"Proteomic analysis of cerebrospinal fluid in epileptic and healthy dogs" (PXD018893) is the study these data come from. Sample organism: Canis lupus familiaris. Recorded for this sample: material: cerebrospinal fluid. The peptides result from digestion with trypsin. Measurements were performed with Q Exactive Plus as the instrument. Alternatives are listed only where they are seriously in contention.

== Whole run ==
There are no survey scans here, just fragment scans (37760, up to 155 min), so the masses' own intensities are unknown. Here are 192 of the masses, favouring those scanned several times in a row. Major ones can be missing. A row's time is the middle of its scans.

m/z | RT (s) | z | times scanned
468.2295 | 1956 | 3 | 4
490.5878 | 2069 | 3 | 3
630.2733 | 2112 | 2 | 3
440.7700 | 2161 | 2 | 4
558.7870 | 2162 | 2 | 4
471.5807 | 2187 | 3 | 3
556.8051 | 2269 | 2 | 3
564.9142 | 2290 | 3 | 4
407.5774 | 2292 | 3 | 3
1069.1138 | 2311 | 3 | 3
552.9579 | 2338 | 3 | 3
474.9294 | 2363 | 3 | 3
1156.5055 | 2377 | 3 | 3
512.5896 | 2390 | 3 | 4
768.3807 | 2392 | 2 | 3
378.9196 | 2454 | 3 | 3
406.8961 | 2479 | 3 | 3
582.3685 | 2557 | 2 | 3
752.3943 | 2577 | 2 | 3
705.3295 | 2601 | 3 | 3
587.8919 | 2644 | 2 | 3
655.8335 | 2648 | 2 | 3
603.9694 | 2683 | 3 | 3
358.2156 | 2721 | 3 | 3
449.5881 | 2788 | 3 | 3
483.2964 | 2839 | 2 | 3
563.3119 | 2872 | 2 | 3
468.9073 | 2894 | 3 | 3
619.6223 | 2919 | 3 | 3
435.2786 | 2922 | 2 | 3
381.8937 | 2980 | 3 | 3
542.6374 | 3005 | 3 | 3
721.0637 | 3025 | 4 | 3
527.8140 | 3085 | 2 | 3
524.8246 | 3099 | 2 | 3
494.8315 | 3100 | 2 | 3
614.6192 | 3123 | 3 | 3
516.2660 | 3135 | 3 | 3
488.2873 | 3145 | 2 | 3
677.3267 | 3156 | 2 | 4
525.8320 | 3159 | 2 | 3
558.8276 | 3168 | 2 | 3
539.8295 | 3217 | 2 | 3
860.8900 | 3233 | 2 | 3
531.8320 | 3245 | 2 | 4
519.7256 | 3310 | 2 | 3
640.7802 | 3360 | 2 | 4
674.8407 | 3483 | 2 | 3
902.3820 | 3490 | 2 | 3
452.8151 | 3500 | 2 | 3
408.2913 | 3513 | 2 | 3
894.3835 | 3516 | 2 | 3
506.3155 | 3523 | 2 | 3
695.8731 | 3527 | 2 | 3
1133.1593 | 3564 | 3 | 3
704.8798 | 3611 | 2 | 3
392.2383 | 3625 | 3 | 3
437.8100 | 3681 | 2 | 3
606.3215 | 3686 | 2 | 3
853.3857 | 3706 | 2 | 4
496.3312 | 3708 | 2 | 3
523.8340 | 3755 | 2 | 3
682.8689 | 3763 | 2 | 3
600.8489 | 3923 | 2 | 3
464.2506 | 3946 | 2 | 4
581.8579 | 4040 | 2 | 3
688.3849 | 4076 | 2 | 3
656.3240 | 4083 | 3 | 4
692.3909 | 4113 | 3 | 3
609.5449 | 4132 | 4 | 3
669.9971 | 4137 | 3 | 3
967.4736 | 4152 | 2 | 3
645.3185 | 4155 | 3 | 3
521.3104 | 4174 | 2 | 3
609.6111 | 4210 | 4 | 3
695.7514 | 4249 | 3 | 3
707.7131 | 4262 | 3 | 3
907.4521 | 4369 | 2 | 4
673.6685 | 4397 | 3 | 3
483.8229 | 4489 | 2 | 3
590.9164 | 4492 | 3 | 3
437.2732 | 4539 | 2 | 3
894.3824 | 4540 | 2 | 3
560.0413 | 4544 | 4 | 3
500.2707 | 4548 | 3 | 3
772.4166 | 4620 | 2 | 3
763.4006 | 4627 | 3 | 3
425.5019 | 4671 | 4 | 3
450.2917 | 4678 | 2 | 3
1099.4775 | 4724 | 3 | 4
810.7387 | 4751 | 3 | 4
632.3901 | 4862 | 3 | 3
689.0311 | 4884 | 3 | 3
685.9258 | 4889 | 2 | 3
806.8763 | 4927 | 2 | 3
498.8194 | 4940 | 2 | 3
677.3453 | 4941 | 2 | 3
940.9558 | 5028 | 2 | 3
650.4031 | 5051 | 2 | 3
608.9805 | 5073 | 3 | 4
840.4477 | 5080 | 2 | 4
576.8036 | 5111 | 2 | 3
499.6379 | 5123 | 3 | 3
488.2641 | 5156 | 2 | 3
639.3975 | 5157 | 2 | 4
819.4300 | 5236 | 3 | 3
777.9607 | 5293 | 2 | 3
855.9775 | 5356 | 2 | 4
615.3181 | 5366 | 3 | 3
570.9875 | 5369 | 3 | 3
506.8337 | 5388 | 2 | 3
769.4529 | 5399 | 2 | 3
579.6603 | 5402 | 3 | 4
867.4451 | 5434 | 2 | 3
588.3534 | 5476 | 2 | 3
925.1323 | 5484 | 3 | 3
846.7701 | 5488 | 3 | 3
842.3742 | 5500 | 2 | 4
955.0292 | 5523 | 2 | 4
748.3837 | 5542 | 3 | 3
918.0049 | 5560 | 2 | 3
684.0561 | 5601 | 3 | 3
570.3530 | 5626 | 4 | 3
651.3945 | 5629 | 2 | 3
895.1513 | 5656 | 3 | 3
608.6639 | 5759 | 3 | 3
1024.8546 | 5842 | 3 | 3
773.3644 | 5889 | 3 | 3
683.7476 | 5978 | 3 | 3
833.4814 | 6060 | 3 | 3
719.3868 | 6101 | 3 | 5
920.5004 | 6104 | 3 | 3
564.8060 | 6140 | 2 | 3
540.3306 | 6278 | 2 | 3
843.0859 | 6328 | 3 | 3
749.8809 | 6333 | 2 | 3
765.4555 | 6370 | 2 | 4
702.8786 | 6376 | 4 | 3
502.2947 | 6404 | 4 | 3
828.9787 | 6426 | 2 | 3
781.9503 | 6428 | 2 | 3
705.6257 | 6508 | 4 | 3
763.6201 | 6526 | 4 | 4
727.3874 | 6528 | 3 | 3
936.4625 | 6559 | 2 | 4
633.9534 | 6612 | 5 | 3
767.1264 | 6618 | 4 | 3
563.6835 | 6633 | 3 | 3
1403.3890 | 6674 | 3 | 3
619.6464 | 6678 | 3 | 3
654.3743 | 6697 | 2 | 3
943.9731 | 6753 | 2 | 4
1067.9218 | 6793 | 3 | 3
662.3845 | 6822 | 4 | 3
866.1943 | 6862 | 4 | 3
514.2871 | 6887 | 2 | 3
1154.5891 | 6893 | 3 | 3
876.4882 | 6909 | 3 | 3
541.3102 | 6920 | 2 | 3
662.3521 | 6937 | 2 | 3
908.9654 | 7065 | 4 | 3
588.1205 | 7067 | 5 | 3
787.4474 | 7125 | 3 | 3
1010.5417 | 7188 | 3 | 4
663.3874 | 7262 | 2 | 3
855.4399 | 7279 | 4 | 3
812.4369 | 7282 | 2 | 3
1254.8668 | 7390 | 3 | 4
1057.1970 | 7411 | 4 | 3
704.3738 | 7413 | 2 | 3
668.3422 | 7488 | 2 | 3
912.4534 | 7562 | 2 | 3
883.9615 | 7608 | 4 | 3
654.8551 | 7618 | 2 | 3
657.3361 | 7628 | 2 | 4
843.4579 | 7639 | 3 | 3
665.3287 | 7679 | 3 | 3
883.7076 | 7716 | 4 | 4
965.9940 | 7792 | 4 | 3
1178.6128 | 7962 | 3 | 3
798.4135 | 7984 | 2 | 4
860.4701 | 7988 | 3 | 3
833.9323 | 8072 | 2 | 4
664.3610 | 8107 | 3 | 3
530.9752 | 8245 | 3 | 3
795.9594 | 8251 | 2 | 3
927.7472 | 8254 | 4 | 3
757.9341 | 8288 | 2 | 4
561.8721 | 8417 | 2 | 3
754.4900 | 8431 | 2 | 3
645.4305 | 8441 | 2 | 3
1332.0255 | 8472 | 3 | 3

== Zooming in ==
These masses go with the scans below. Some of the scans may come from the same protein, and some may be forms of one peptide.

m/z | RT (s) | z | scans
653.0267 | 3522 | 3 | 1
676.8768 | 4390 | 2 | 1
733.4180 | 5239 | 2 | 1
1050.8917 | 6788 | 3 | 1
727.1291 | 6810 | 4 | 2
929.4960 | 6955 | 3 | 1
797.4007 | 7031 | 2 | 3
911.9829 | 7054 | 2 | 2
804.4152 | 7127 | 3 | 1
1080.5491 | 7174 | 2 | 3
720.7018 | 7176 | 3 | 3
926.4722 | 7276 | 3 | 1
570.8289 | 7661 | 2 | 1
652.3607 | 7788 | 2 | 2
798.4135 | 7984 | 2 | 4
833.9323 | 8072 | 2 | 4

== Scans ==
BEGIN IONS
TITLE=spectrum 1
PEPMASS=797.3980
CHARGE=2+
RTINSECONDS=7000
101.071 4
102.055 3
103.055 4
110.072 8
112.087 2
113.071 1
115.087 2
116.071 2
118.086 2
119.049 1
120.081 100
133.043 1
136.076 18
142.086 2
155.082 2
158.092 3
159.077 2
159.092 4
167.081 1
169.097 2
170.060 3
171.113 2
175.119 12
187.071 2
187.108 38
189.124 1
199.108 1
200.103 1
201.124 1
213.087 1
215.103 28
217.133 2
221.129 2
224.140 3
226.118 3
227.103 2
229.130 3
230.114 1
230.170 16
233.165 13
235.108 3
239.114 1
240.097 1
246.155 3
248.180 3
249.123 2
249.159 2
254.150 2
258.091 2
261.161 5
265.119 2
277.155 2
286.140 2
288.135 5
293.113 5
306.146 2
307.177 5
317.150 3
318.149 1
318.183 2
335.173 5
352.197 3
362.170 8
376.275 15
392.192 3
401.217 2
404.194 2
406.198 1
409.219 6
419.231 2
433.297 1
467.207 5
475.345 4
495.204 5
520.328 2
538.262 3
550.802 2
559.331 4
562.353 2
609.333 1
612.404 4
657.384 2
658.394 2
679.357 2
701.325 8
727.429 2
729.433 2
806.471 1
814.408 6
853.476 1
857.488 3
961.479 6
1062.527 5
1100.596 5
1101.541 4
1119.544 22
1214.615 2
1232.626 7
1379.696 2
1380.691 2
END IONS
Annotation:
175.119 → y1+
246.155 → y2+
409.219 → y3+
538.262 → y4+
701.325 → y5+
814.408 → y6+
961.479 → y7+
1062.527 → y8+
1119.544 → y9+
1232.626 → y10+
1379.696 → y11+
215.103 → b2+
362.170 → b3+
158.092 → y1-NH3+
229.130 → y2-NH3+
392.192 → y3-NH3+
1101.541 → y9-H2O+
1214.615 → y10-H2O+
187.108 → a2+
159.077 → internal GT
171.113 → internal LG
221.129 → internal TF-CO
233.165 → internal FL-CO
235.108 → internal YA
249.123 → internal TF
249.159 → internal LY-CO
261.161 → internal FL
265.119 → internal YE-CO
277.155 → internal LY
288.135 → internal GTF-H2O
293.113 → internal YE
306.146 → internal GTF
318.183 → internal FLG
406.198 → internal LYE
419.231 → internal FLGT
102.055 → Imm-E
112.087 → Imm-R-NH3
120.081 → Imm-F
136.076 → Imm-Y
1380.691 → y11+ 13C
Putative peptide: DVFLGTFLYEYAR
Probability correct: 0.99
Competing matches: none in contention

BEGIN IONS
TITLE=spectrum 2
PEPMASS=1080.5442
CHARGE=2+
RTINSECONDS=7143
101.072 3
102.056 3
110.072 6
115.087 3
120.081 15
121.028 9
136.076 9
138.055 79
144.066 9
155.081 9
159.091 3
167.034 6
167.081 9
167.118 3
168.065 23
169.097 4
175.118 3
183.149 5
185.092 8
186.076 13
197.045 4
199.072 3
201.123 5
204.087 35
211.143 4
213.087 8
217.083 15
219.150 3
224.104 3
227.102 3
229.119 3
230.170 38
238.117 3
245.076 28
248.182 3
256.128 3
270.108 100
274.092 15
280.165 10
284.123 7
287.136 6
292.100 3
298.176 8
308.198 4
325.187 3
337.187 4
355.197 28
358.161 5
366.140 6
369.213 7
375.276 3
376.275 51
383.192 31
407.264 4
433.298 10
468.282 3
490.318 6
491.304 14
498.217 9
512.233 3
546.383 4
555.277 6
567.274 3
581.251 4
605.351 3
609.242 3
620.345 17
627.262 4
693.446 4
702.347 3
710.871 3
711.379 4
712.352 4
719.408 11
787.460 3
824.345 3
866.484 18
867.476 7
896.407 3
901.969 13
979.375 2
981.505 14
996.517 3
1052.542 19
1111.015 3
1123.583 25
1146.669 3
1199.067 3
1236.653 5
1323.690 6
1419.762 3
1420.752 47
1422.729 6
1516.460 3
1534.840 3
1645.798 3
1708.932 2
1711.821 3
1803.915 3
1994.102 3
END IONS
Annotation:
376.275 → y1+
491.304 → y2+
620.345 → y3+
719.408 → y4+
866.484 → y5+
981.505 → y6+
1052.542 → y7+
1123.583 → y8+
1236.653 → y9+
1323.690 → y10+
1420.752 → y11+
710.871 → y11++
901.969 → y15++
245.076 → b2+
358.161 → b3+
512.233 → b5+
627.262 → b6+
609.242 → b6-H2O+
217.083 → a2+
270.108 → internal PGD
280.165 → internal LPS-H2O
298.176 → internal LPS
369.213 → internal PSLA
383.192 → internal LPGD
555.277 → internal PSLAAD
567.274 → internal PGDLPS
102.056 → Imm-E
120.081 → Imm-F
230.170 → whole tag
711.379 → y11++ 13C
Putative peptide: DELPGDLPSLAADFVEDK[TMT6plex]
Probability correct: 0.99
Competing matches: none in contention

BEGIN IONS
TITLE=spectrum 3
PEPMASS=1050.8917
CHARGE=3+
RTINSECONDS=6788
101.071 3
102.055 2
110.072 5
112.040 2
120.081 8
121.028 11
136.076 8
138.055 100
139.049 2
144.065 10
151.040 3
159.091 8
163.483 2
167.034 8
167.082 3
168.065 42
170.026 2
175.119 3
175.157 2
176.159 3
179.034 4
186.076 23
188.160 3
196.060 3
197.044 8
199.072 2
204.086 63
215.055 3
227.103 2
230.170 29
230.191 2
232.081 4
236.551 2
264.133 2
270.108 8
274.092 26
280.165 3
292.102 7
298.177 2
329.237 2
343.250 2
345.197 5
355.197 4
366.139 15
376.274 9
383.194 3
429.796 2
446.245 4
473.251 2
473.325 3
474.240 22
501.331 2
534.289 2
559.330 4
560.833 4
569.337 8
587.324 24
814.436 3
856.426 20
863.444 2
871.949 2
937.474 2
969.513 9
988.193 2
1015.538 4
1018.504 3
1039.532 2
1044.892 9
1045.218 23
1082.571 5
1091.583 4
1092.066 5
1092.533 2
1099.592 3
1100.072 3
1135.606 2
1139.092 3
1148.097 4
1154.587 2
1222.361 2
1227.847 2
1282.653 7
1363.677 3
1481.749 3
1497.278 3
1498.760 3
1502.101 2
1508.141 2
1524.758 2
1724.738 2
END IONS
Annotation: nothing assigned
Putative peptide: unidentified

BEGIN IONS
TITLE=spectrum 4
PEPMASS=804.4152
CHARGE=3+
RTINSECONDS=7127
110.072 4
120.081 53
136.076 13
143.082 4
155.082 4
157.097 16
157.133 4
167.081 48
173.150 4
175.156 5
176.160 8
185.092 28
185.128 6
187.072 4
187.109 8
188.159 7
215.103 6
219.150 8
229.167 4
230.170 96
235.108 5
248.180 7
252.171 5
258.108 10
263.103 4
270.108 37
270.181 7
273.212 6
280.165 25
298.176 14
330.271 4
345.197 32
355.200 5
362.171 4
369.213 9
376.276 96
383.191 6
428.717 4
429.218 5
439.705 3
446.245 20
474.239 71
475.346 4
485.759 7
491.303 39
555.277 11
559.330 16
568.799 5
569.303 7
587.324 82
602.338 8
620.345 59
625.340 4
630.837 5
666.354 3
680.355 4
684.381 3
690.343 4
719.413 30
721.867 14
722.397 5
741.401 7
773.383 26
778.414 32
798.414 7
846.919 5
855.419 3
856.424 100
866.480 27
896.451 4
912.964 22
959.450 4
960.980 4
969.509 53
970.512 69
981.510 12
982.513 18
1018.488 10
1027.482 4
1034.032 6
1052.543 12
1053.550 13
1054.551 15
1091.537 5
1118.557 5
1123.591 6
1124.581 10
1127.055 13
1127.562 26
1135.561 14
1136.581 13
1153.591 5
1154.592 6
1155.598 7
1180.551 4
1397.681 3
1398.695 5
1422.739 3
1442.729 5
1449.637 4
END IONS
Annotation: nothing assigned
Putative peptide: unidentified

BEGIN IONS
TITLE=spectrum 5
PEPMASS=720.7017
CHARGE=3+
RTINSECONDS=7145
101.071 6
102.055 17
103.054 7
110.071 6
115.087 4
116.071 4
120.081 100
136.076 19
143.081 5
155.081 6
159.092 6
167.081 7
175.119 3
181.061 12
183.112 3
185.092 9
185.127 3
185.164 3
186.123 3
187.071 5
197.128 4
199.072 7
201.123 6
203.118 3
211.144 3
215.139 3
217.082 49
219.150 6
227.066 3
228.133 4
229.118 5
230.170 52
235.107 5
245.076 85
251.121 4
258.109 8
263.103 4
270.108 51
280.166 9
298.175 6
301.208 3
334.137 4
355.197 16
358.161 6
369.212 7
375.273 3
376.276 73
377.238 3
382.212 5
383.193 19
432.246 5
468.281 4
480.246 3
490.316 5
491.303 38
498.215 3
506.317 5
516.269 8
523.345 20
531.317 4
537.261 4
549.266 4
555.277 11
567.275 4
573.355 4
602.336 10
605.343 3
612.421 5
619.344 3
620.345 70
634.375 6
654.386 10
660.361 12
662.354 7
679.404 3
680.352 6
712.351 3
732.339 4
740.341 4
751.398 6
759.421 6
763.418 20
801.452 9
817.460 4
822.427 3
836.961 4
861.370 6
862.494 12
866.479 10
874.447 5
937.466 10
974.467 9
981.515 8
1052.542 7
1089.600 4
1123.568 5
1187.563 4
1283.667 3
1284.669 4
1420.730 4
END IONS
The same neutral mass as scan 2, at another charge and at about the same time. Recurring here: that scan's y1+, y2+, y3+, y5+, y6+, y7+, y8+ and y11+.
Annotation:
376.276 → y1+
491.303 → y2+
620.345 → y3+
866.479 → y5+
981.515 → y6+
1052.542 → y7+
1123.568 → y8+
662.354 → y10++
1420.730 → y11+
245.076 → b2+
358.161 → b3+
740.341 → b7+
602.336 → y3-H2O+
227.066 → b2-H2O+
217.082 → a2+
712.351 → a7+
115.087 → internal AA-CO
143.081 → internal AA
155.081 → internal PG
167.081 → internal PS-H2O
183.112 → internal SL-H2O
185.092 → internal PS
185.127 → internal LA
187.071 → internal AD
201.123 → internal SL
211.144 → internal LP
229.118 → internal DL
235.107 → internal DF-CO
258.109 → internal AAD
263.103 → internal DF
270.108 → internal PGD
280.166 → internal LPS-H2O
298.175 → internal LPS
334.137 → internal ADF
369.212 → internal PSLA
383.193 → internal LPGD
480.246 → internal PGDLP
555.277 → internal PSLAAD
567.275 → internal PGDLPS
102.055 → Imm-E
120.081 → Imm-F
230.170 → whole tag
Putative peptide: DELPGDLPSLAADFVEDK[TMT6plex]
Probability correct: 0.99
Competing matches: none in contention

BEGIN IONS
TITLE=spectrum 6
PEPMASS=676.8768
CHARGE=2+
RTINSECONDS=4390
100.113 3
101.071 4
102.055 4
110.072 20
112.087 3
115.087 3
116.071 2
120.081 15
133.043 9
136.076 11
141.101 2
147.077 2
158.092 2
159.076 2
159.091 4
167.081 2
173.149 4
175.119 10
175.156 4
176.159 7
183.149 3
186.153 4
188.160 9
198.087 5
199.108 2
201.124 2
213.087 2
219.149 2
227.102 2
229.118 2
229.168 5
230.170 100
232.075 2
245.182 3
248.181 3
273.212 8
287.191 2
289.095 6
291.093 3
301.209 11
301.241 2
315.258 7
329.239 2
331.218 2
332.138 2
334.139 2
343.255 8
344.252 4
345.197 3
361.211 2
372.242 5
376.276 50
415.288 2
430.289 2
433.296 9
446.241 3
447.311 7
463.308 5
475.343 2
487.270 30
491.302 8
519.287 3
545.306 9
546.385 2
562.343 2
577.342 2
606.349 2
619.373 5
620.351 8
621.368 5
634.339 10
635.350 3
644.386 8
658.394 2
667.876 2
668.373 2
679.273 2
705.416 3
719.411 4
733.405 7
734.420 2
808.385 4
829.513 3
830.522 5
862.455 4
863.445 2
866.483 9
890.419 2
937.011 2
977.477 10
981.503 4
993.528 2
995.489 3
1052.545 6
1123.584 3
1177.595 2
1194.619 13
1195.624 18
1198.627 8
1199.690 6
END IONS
Against scan 2, the neutral mass is about 807.33 Da lighter. The peaks in common include that scan's y1+, y2+, y3+, y4+, y5+, y6+ and y7+.
Annotation:
376.276 → y1+
491.302 → y2+
620.351 → y3+
719.411 → y4+
866.483 → y5+
981.503 → y6+
1052.545 → y7+
301.209 → b1+
372.242 → b2+
487.270 → b3+
634.339 → b4+
733.405 → b5+
862.455 → b6+
977.477 → b7+
273.212 → a1+
344.252 → a2+
705.416 → a5+
667.876 → precursor-H2O++
668.373 → precursor-NH3++
334.139 → internal ADF
102.055 → Imm-E
120.081 → Imm-F
230.170 → whole tag
Putative peptide: [TMT6plex]-AADFVEDK[TMT6plex]
Probability correct: 0.99
Competing matches: none in contention

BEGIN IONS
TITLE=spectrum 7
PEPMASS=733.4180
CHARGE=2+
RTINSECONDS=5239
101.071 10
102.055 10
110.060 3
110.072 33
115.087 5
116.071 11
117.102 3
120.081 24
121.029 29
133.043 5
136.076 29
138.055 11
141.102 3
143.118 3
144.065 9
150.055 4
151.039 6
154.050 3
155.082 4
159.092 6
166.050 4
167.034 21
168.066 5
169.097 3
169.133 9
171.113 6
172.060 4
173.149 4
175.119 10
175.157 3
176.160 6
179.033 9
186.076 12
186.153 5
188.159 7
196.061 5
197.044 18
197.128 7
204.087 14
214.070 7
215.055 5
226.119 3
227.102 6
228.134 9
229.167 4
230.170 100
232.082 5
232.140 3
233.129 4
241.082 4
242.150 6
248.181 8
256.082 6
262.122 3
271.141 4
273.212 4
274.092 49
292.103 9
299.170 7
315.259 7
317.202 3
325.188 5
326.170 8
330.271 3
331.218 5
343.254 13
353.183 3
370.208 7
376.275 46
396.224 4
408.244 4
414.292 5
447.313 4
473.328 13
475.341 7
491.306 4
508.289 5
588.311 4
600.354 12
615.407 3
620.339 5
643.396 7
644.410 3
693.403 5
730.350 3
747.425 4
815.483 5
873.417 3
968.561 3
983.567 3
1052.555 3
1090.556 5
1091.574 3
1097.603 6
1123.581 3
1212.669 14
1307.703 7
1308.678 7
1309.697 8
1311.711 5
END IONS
Against scan 6, the neutral mass is about 113.08 Da heavier. Shared peaks include scan 6's y1+, y2+, y3+ and y7+. Moved by the same mass: that scan's b1+ to 414.292 (b2+ here), b3+ to 600.354 (b4+ here), b4+ to 747.425 (b5+ here), b7+ to 1090.556 (b8+ here).
Annotation:
376.275 → y1+
491.306 → y2+
620.339 → y3+
1052.555 → y7+
1123.581 → y8+
343.254 → b1+
414.292 → b2+
600.354 → b4+
747.425 → b5+
1090.556 → b8+
315.259 → a1+
102.055 → Imm-E
120.081 → Imm-F
230.170 → whole tag
Putative peptide: [TMT6plex]-LAADFVEDK[TMT6plex]
Probability correct: 0.85
Competing matches: none in contention

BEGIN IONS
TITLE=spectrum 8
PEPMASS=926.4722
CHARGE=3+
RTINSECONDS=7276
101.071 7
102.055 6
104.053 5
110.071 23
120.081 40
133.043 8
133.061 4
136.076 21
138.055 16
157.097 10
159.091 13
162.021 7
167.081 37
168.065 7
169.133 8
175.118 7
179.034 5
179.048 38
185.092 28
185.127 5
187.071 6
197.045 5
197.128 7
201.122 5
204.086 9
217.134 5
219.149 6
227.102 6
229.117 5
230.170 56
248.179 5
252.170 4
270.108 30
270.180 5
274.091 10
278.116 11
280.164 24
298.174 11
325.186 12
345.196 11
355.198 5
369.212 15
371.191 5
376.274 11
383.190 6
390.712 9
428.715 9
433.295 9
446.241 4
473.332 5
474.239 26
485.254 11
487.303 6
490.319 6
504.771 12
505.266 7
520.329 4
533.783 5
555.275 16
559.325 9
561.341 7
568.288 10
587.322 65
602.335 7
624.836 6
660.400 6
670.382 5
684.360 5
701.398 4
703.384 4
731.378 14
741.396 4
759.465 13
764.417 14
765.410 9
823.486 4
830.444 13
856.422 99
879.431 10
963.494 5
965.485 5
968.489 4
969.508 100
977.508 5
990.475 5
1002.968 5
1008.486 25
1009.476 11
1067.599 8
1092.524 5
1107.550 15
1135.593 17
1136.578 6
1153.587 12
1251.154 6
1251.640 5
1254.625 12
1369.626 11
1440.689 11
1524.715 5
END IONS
Annotation:
179.048 → y1+
278.116 → y2+
764.417 → y4+
1008.486 → y6+
1107.550 → y7+
1254.625 → y8+
1440.689 → y10+
345.196 → b1+
474.239 → b2+
587.322 → b3+
741.396 → b5+
856.422 → b6+
969.508 → b7+
1153.587 → b9+
990.475 → y6-H2O+
446.241 → a2+
559.325 → a3+
157.097 → internal PS-CO
167.081 → internal PS-H2O
185.092 → internal PS
185.127 → internal LA
187.071 → internal AD
201.122 → internal SL
229.117 → internal DL
270.108 → internal PGD
280.164 → internal LPS-H2O
298.174 → internal LPS
369.212 → internal PSLA
371.191 → internal LAAD
383.190 → internal LPGD
487.303 → internal K[TMT6plex]E
555.275 → internal PSLAAD
602.335 → internal EDK[TMT6plex]
701.398 → internal VEDK[TMT6plex]
731.378 → internal EDK[TMT6plex]E
102.055 → Imm-E
120.081 → Imm-F
133.043 → Imm-C(cam)
230.170 → whole tag
Putative peptide: [TMT6plex]-DELPGDLPSLAADFVEDK[TMT6plex]EVC[Carbamidomethyl]
Probability correct: 0.99
Competing matches: none in contention

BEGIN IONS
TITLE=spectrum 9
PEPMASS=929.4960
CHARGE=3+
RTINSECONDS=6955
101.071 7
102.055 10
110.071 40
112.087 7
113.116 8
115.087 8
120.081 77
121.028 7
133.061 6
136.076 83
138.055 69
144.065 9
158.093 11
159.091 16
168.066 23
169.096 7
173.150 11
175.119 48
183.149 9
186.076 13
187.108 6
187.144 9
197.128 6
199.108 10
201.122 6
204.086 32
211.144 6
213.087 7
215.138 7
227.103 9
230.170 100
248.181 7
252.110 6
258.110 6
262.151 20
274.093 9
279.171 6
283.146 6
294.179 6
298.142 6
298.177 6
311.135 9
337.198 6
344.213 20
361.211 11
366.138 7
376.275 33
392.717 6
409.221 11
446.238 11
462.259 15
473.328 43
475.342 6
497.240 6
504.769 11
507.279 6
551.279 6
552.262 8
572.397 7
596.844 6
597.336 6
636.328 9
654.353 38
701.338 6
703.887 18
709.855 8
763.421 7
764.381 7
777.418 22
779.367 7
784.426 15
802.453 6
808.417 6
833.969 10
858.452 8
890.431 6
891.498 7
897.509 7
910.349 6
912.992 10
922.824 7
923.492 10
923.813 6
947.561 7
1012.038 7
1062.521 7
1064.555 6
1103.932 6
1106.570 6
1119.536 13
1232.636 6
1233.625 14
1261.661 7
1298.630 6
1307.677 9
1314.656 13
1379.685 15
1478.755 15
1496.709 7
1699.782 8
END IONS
Annotation:
175.119 → y1+
409.221 → y3+
701.338 → y5+
1062.521 → y8+
1119.536 → y9+
1232.636 → y10+
1379.685 → y11+
1478.755 → y12+
344.213 → b1+
507.279 → b2+
764.381 → b4+
596.844 → b6++
1307.677 → b7+
654.353 → b7++
703.887 → b8++
777.418 → b9++
833.969 → b10++
912.992 → b12++
158.093 → y1-NH3+
551.279 → y9-H2O++
1261.661 → b17-H2O++
923.492 → precursor-NH3+++
101.071 → Imm-Q
102.055 → Imm-E
112.087 → Imm-R-NH3
120.081 → Imm-F
136.076 → Imm-Y
230.170 → whole tag
Putative peptide: [TMT6plex]-NYQEAK[TMT6plex]DVFLGTFLYEYAR at M+1
Probability correct: 0.99
Competing matches: none in contention

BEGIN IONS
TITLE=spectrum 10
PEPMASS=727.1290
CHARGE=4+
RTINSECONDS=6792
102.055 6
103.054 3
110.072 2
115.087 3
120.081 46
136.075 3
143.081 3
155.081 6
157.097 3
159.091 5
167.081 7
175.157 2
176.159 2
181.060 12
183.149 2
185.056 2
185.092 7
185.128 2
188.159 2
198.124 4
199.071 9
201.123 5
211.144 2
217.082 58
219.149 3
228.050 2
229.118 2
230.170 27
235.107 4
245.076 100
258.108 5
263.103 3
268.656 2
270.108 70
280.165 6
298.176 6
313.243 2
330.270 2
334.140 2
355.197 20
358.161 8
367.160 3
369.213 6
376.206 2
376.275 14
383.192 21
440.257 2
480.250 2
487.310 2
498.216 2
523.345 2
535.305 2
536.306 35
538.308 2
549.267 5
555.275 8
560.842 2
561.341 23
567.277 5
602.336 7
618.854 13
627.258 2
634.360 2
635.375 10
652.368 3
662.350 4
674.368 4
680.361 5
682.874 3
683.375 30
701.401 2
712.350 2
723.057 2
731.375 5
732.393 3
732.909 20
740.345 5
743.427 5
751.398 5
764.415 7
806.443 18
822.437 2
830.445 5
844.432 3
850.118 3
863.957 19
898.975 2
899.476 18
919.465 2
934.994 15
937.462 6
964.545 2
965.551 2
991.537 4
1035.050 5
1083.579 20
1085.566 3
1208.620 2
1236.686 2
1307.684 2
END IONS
Compared with scan 5, the neutral mass is about 745.40 Da heavier. Recurring here: that scan's b2+, b3+, b7+ and y1+. Shifted by that mass, divided by the ion's charge: that scan's y10++ to 1035.050 (y14++ here).
Annotation:
376.275 → y1+
536.306 → y2+
268.656 → y2++
635.375 → y3+
764.415 → y4+
561.341 → y5++
618.854 → y6++
683.375 → y7++
732.909 → y8++
806.443 → y9++
863.957 → y10++
899.476 → y11++
934.994 → y12++
991.537 → y13++
1035.050 → y14++
1083.579 → y15++
850.118 → y19+++
245.076 → b2+
358.161 → b3+
627.258 → b6+
740.345 → b7+
674.368 → y7-H2O++
217.082 → a2+
712.350 → a7+
115.087 → internal AA-CO
143.081 → internal AA
155.081 → internal PG
157.097 → internal PS-CO
167.081 → internal PS-H2O
183.149 → internal LP-CO
185.092 → internal PS
185.128 → internal LA
201.123 → internal SL
211.144 → internal LP
229.118 → internal DL
235.107 → internal DF-CO
258.108 → internal AAD
263.103 → internal DF
270.108 → internal PGD
280.165 → internal LPS-H2O
298.176 → internal LPS
334.140 → internal ADF
369.213 → internal PSLA
383.192 → internal LPGD
487.310 → internal K[TMT6plex]E
555.275 → internal PSLAAD
567.277 → internal PGDLPS
602.336 → internal EDK[TMT6plex]
701.401 → internal VEDK[TMT6plex]
731.375 → internal EDK[TMT6plex]E
102.055 → Imm-E
120.081 → Imm-F
230.170 → whole tag
Putative peptide: DELPGDLPSLAADFVEDK[TMT6plex]EVC[Carbamidomethyl]K[TMT6plex]
Probability correct: 0.99
Competing matches: none in contention

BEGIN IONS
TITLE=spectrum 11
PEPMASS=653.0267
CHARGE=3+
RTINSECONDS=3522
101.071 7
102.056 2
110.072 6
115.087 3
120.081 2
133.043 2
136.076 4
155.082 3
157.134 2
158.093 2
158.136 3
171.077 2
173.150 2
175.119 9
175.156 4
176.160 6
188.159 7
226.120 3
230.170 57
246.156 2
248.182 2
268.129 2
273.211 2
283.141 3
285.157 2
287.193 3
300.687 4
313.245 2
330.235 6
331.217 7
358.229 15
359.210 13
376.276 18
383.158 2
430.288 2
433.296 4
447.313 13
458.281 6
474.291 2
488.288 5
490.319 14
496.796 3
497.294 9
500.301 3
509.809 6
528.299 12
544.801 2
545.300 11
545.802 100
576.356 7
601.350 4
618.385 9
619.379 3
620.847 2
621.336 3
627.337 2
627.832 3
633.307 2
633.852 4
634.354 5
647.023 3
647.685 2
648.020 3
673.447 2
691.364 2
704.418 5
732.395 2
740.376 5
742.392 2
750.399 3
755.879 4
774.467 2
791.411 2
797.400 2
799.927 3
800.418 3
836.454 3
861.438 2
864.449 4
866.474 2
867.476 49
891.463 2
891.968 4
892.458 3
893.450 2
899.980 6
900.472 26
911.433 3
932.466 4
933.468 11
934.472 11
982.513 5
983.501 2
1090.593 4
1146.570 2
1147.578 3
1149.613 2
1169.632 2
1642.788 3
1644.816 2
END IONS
Annotation:
376.276 → y1+
447.313 → y2+
576.356 → y3+
704.418 → y4+
867.476 → y5+
982.513 → y6+
750.399 → y8++
799.927 → y9++
359.210 → b1+
458.281 → b2+
488.288 → b4++
1090.593 → b5+
545.802 → b5++
627.337 → b6++
691.364 → b7++
755.879 → b8++
791.411 → b9++
331.217 → a1+
430.288 → a2+
647.023 → precursor-H2O+++
732.395 → internal VC[Carbamidomethyl]K[TMT6plex]N[Deamidated]
101.071 → Imm-Q
102.056 → Imm-E
133.043 → Imm-C(cam)
136.076 → Imm-Y
230.170 → whole tag
Putative peptide: [TMT6plex]-EVC[Carbamidomethyl]K[TMT6plex]N[Deamidated]YQEAK[TMT6plex]
Probability correct: 0.99
Competing matches: none in contention

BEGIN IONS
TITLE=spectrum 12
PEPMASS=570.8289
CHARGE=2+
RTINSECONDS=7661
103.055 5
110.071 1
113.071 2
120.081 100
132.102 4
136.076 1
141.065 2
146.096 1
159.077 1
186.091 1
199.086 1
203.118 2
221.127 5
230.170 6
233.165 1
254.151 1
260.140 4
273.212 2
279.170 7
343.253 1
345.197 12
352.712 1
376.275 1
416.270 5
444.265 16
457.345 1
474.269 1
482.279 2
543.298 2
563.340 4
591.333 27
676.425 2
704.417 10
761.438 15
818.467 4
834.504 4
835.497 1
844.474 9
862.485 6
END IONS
Annotation:
132.102 → y1+
279.170 → y2+
345.197 → b1+
444.265 → b2+
591.333 → b3+
704.417 → b4+
761.438 → b5+
862.485 → b6+
844.474 → b6-H2O+
416.270 → a2+
563.340 → a3+
676.425 → a4+
141.065 → internal GT-H2O
159.077 → internal GT
120.081 → Imm-F
230.170 → whole tag
Putative peptide: [TMT6plex]-DVFLGTFL
Probability correct: 0.99
Competing matches: none in contention

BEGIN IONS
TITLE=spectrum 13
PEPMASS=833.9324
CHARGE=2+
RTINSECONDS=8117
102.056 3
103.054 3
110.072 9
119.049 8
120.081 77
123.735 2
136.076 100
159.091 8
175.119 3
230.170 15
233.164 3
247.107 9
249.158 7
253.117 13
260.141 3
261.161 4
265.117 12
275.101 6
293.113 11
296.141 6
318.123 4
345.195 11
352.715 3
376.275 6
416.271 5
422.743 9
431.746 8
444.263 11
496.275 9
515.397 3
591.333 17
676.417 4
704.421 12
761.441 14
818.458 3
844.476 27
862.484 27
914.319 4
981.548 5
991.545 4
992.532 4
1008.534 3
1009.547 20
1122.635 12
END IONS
Relative to scan 12, this peptide measures about 526.21 Da heavier. The peaks in common include that scan's b1+, b2+, b3+, b4+, b5+ and b6+.
Annotation:
253.117 → y2+
345.195 → b1+
444.263 → b2+
591.333 → b3+
704.421 → b4+
761.441 → b5+
862.484 → b6+
1009.547 → b7+
1122.635 → b8+
844.476 → b6-H2O+
991.545 → b7-H2O+
416.271 → a2+
676.417 → a4+
265.117 → internal YE-CO
275.101 → internal YE-H2O
293.113 → internal YE
102.056 → Imm-E
120.081 → Imm-F
136.076 → Imm-Y
230.170 → whole tag
Putative peptide: [TMT6plex]-DVFLGTFLYEYA
Probability correct: 0.99
Competing matches: none in contention

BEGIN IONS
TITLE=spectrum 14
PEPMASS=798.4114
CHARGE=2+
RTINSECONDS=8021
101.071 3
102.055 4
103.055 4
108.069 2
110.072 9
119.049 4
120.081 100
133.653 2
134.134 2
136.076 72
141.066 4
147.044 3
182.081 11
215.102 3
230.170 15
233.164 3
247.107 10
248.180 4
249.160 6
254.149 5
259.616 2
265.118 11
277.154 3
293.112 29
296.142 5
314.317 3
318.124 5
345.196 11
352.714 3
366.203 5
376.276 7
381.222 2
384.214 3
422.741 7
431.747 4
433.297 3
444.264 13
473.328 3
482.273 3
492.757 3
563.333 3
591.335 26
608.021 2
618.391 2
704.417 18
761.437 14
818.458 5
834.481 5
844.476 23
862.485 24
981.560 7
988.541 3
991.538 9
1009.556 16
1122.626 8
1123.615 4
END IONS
Compared with scan 13, this peptide measures about 71.04 Da lighter. Recurring here: that scan's b1+, b2+, b3+, b4+, b5+, b6+ and b7+. Shifted by that mass: that scan's y2+ to 182.081 (y1+ here).
Annotation:
182.081 → y1+
345.196 → b1+
444.264 → b2+
591.335 → b3+
704.417 → b4+
761.437 → b5+
862.485 → b6+
1009.556 → b7+
293.112 → y2-H2O+
844.476 → b6-H2O+
991.538 → b7-H2O+
563.333 → a3+
981.560 → a7+
249.160 → internal LY-CO
277.154 → internal LY
102.055 → Imm-E
120.081 → Imm-F
136.076 → Imm-Y
230.170 → whole tag
Putative peptide: [TMT6plex]-DVFLGTFLYEY
Probability correct: 0.99
Competing matches: none in contention

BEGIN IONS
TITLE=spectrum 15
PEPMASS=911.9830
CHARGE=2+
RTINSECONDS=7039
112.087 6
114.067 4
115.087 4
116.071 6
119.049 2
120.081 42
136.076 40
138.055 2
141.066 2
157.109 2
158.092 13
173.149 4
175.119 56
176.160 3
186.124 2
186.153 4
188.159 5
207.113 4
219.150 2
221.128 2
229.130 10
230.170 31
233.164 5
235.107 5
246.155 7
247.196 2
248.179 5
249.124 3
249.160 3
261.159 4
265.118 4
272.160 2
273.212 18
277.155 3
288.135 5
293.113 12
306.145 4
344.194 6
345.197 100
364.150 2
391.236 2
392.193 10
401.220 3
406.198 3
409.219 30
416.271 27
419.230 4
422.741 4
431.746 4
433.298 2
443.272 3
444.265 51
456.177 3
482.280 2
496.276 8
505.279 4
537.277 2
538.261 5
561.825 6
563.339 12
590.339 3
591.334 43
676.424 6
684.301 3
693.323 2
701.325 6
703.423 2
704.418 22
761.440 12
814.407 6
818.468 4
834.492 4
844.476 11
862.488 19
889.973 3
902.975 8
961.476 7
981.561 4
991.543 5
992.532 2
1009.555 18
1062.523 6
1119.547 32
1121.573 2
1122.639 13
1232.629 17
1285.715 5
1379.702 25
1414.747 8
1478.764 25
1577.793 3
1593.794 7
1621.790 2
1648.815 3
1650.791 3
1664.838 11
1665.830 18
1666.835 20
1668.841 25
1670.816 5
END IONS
Against scan 1, this peptide measures about 229.17 Da heavier. Shared peaks include scan 1's y4+, y5+, y6+, y7+, y8+, y9+, y10+ and y11+. Shifted by that mass: that scan's b2+ to 444.265, b3+ to 591.334.
Annotation:
175.119 → y1+
246.155 → y2+
409.219 → y3+
538.261 → y4+
701.325 → y5+
814.407 → y6+
961.476 → y7+
1062.523 → y8+
1119.547 → y9+
1232.629 → y10+
1379.702 → y11+
1478.764 → y12+
345.197 → b1+
444.265 → b2+
591.334 → b3+
704.418 → b4+
761.440 → b5+
862.488 → b6+
1009.555 → b7+
1122.639 → b8+
1414.747 → b10+
157.109 → y1-H2O+
158.092 → y1-NH3+
229.130 → y2-NH3+
392.193 → y3-NH3+
684.301 → y5-NH3+
844.476 → b6-H2O+
991.543 → b7-H2O+
416.271 → a2+
563.339 → a3+
676.424 → a4+
834.492 → a6+
981.561 → a7+
902.975 → precursor-H2O++
207.113 → internal YA-CO
221.128 → internal TF-CO
233.164 → internal FL-CO
235.107 → internal YA
249.124 → internal TF
249.160 → internal LY-CO
261.159 → internal FL
265.118 → internal YE-CO
272.160 → internal LGT
277.155 → internal LY
288.135 → internal GTF-H2O
293.113 → internal YE
306.145 → internal GTF
364.150 → internal EYA
406.198 → internal LYE
419.230 → internal FLGT
456.177 → internal YEY
112.087 → Imm-R-NH3
120.081 → Imm-F
136.076 → Imm-Y
230.170 → whole tag
Putative peptide: [TMT6plex]-DVFLGTFLYEYAR
Probability correct: 0.99
Competing matches: none in contention

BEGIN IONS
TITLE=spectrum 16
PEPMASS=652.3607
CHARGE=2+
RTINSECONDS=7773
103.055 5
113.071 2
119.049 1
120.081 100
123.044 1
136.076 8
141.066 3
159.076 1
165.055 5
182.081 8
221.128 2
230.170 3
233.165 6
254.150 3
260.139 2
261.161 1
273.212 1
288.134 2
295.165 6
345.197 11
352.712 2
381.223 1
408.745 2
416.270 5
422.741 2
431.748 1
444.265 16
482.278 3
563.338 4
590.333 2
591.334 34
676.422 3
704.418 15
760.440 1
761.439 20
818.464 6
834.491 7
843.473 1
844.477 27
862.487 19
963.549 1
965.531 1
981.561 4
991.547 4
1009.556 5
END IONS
Relative to scan 12, this peptide measures about 163.06 Da heavier. Recurring here: scan 12's b1+, b2+, b3+, b4+, b5+ and b6+. Shifted by that mass: that scan's y1+ to 295.165 (y2+ here).
Annotation:
182.081 → y1+
295.165 → y2+
345.197 → b1+
444.265 → b2+
591.334 → b3+
704.418 → b4+
761.439 → b5+
862.487 → b6+
1009.556 → b7+
844.477 → b6-H2O+
991.547 → b7-H2O+
416.270 → a2+
563.338 → a3+
676.422 → a4+
834.491 → a6+
981.561 → a7+
141.066 → internal GT-H2O
159.076 → internal GT
233.165 → internal FL-CO
261.161 → internal FL
120.081 → Imm-F
136.076 → Imm-Y
230.170 → whole tag
Putative peptide: [TMT6plex]-DVFLGTFLY
Probability correct: 0.99
Competing matches: none in contention

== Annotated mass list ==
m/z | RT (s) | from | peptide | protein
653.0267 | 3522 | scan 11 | [TMT6plex]-EVC[Carbamidomethyl]K[TMT6plex]N[Deamidated]YQEAK[TMT6plex] | ALB
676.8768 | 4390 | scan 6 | [TMT6plex]-AADFVEDK[TMT6plex] | ALB
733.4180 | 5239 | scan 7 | [TMT6plex]-LAADFVEDK[TMT6plex] | ALB
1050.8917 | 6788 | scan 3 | unknown | -
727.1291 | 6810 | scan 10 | DELPGDLPSLAADFVEDK[TMT6plex]EVC[Carbamidomethyl]K[TMT6plex] | ALB
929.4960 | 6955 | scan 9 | [TMT6plex]-NYQEAK[TMT6plex]DVFLGTFLYEYAR at M+1 | ALB
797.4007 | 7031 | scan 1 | DVFLGTFLYEYAR | ALB
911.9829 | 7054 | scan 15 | [TMT6plex]-DVFLGTFLYEYAR | ALB
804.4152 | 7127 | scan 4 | unknown | -
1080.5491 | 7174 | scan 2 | DELPGDLPSLAADFVEDK[TMT6plex] | ALB
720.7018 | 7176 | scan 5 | DELPGDLPSLAADFVEDK[TMT6plex] | ALB
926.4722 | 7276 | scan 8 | [TMT6plex]-DELPGDLPSLAADFVEDK[TMT6plex]EVC[Carbamidomethyl] | ALB
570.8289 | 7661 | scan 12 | [TMT6plex]-DVFLGTFL | ALB
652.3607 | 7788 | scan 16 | [TMT6plex]-DVFLGTFLY | ALB
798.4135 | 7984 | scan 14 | [TMT6plex]-DVFLGTFLYEY | ALB
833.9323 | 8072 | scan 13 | [TMT6plex]-DVFLGTFLYEYA | ALB

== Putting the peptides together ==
- Scans 1, 2, 5, 6, 7, 8, 9, 10, 11, 12, 13, 14, 15 and 16: 12 peptides of Albumin (ALB, P49822). These scans cover residues 320-360 of its 608 residues.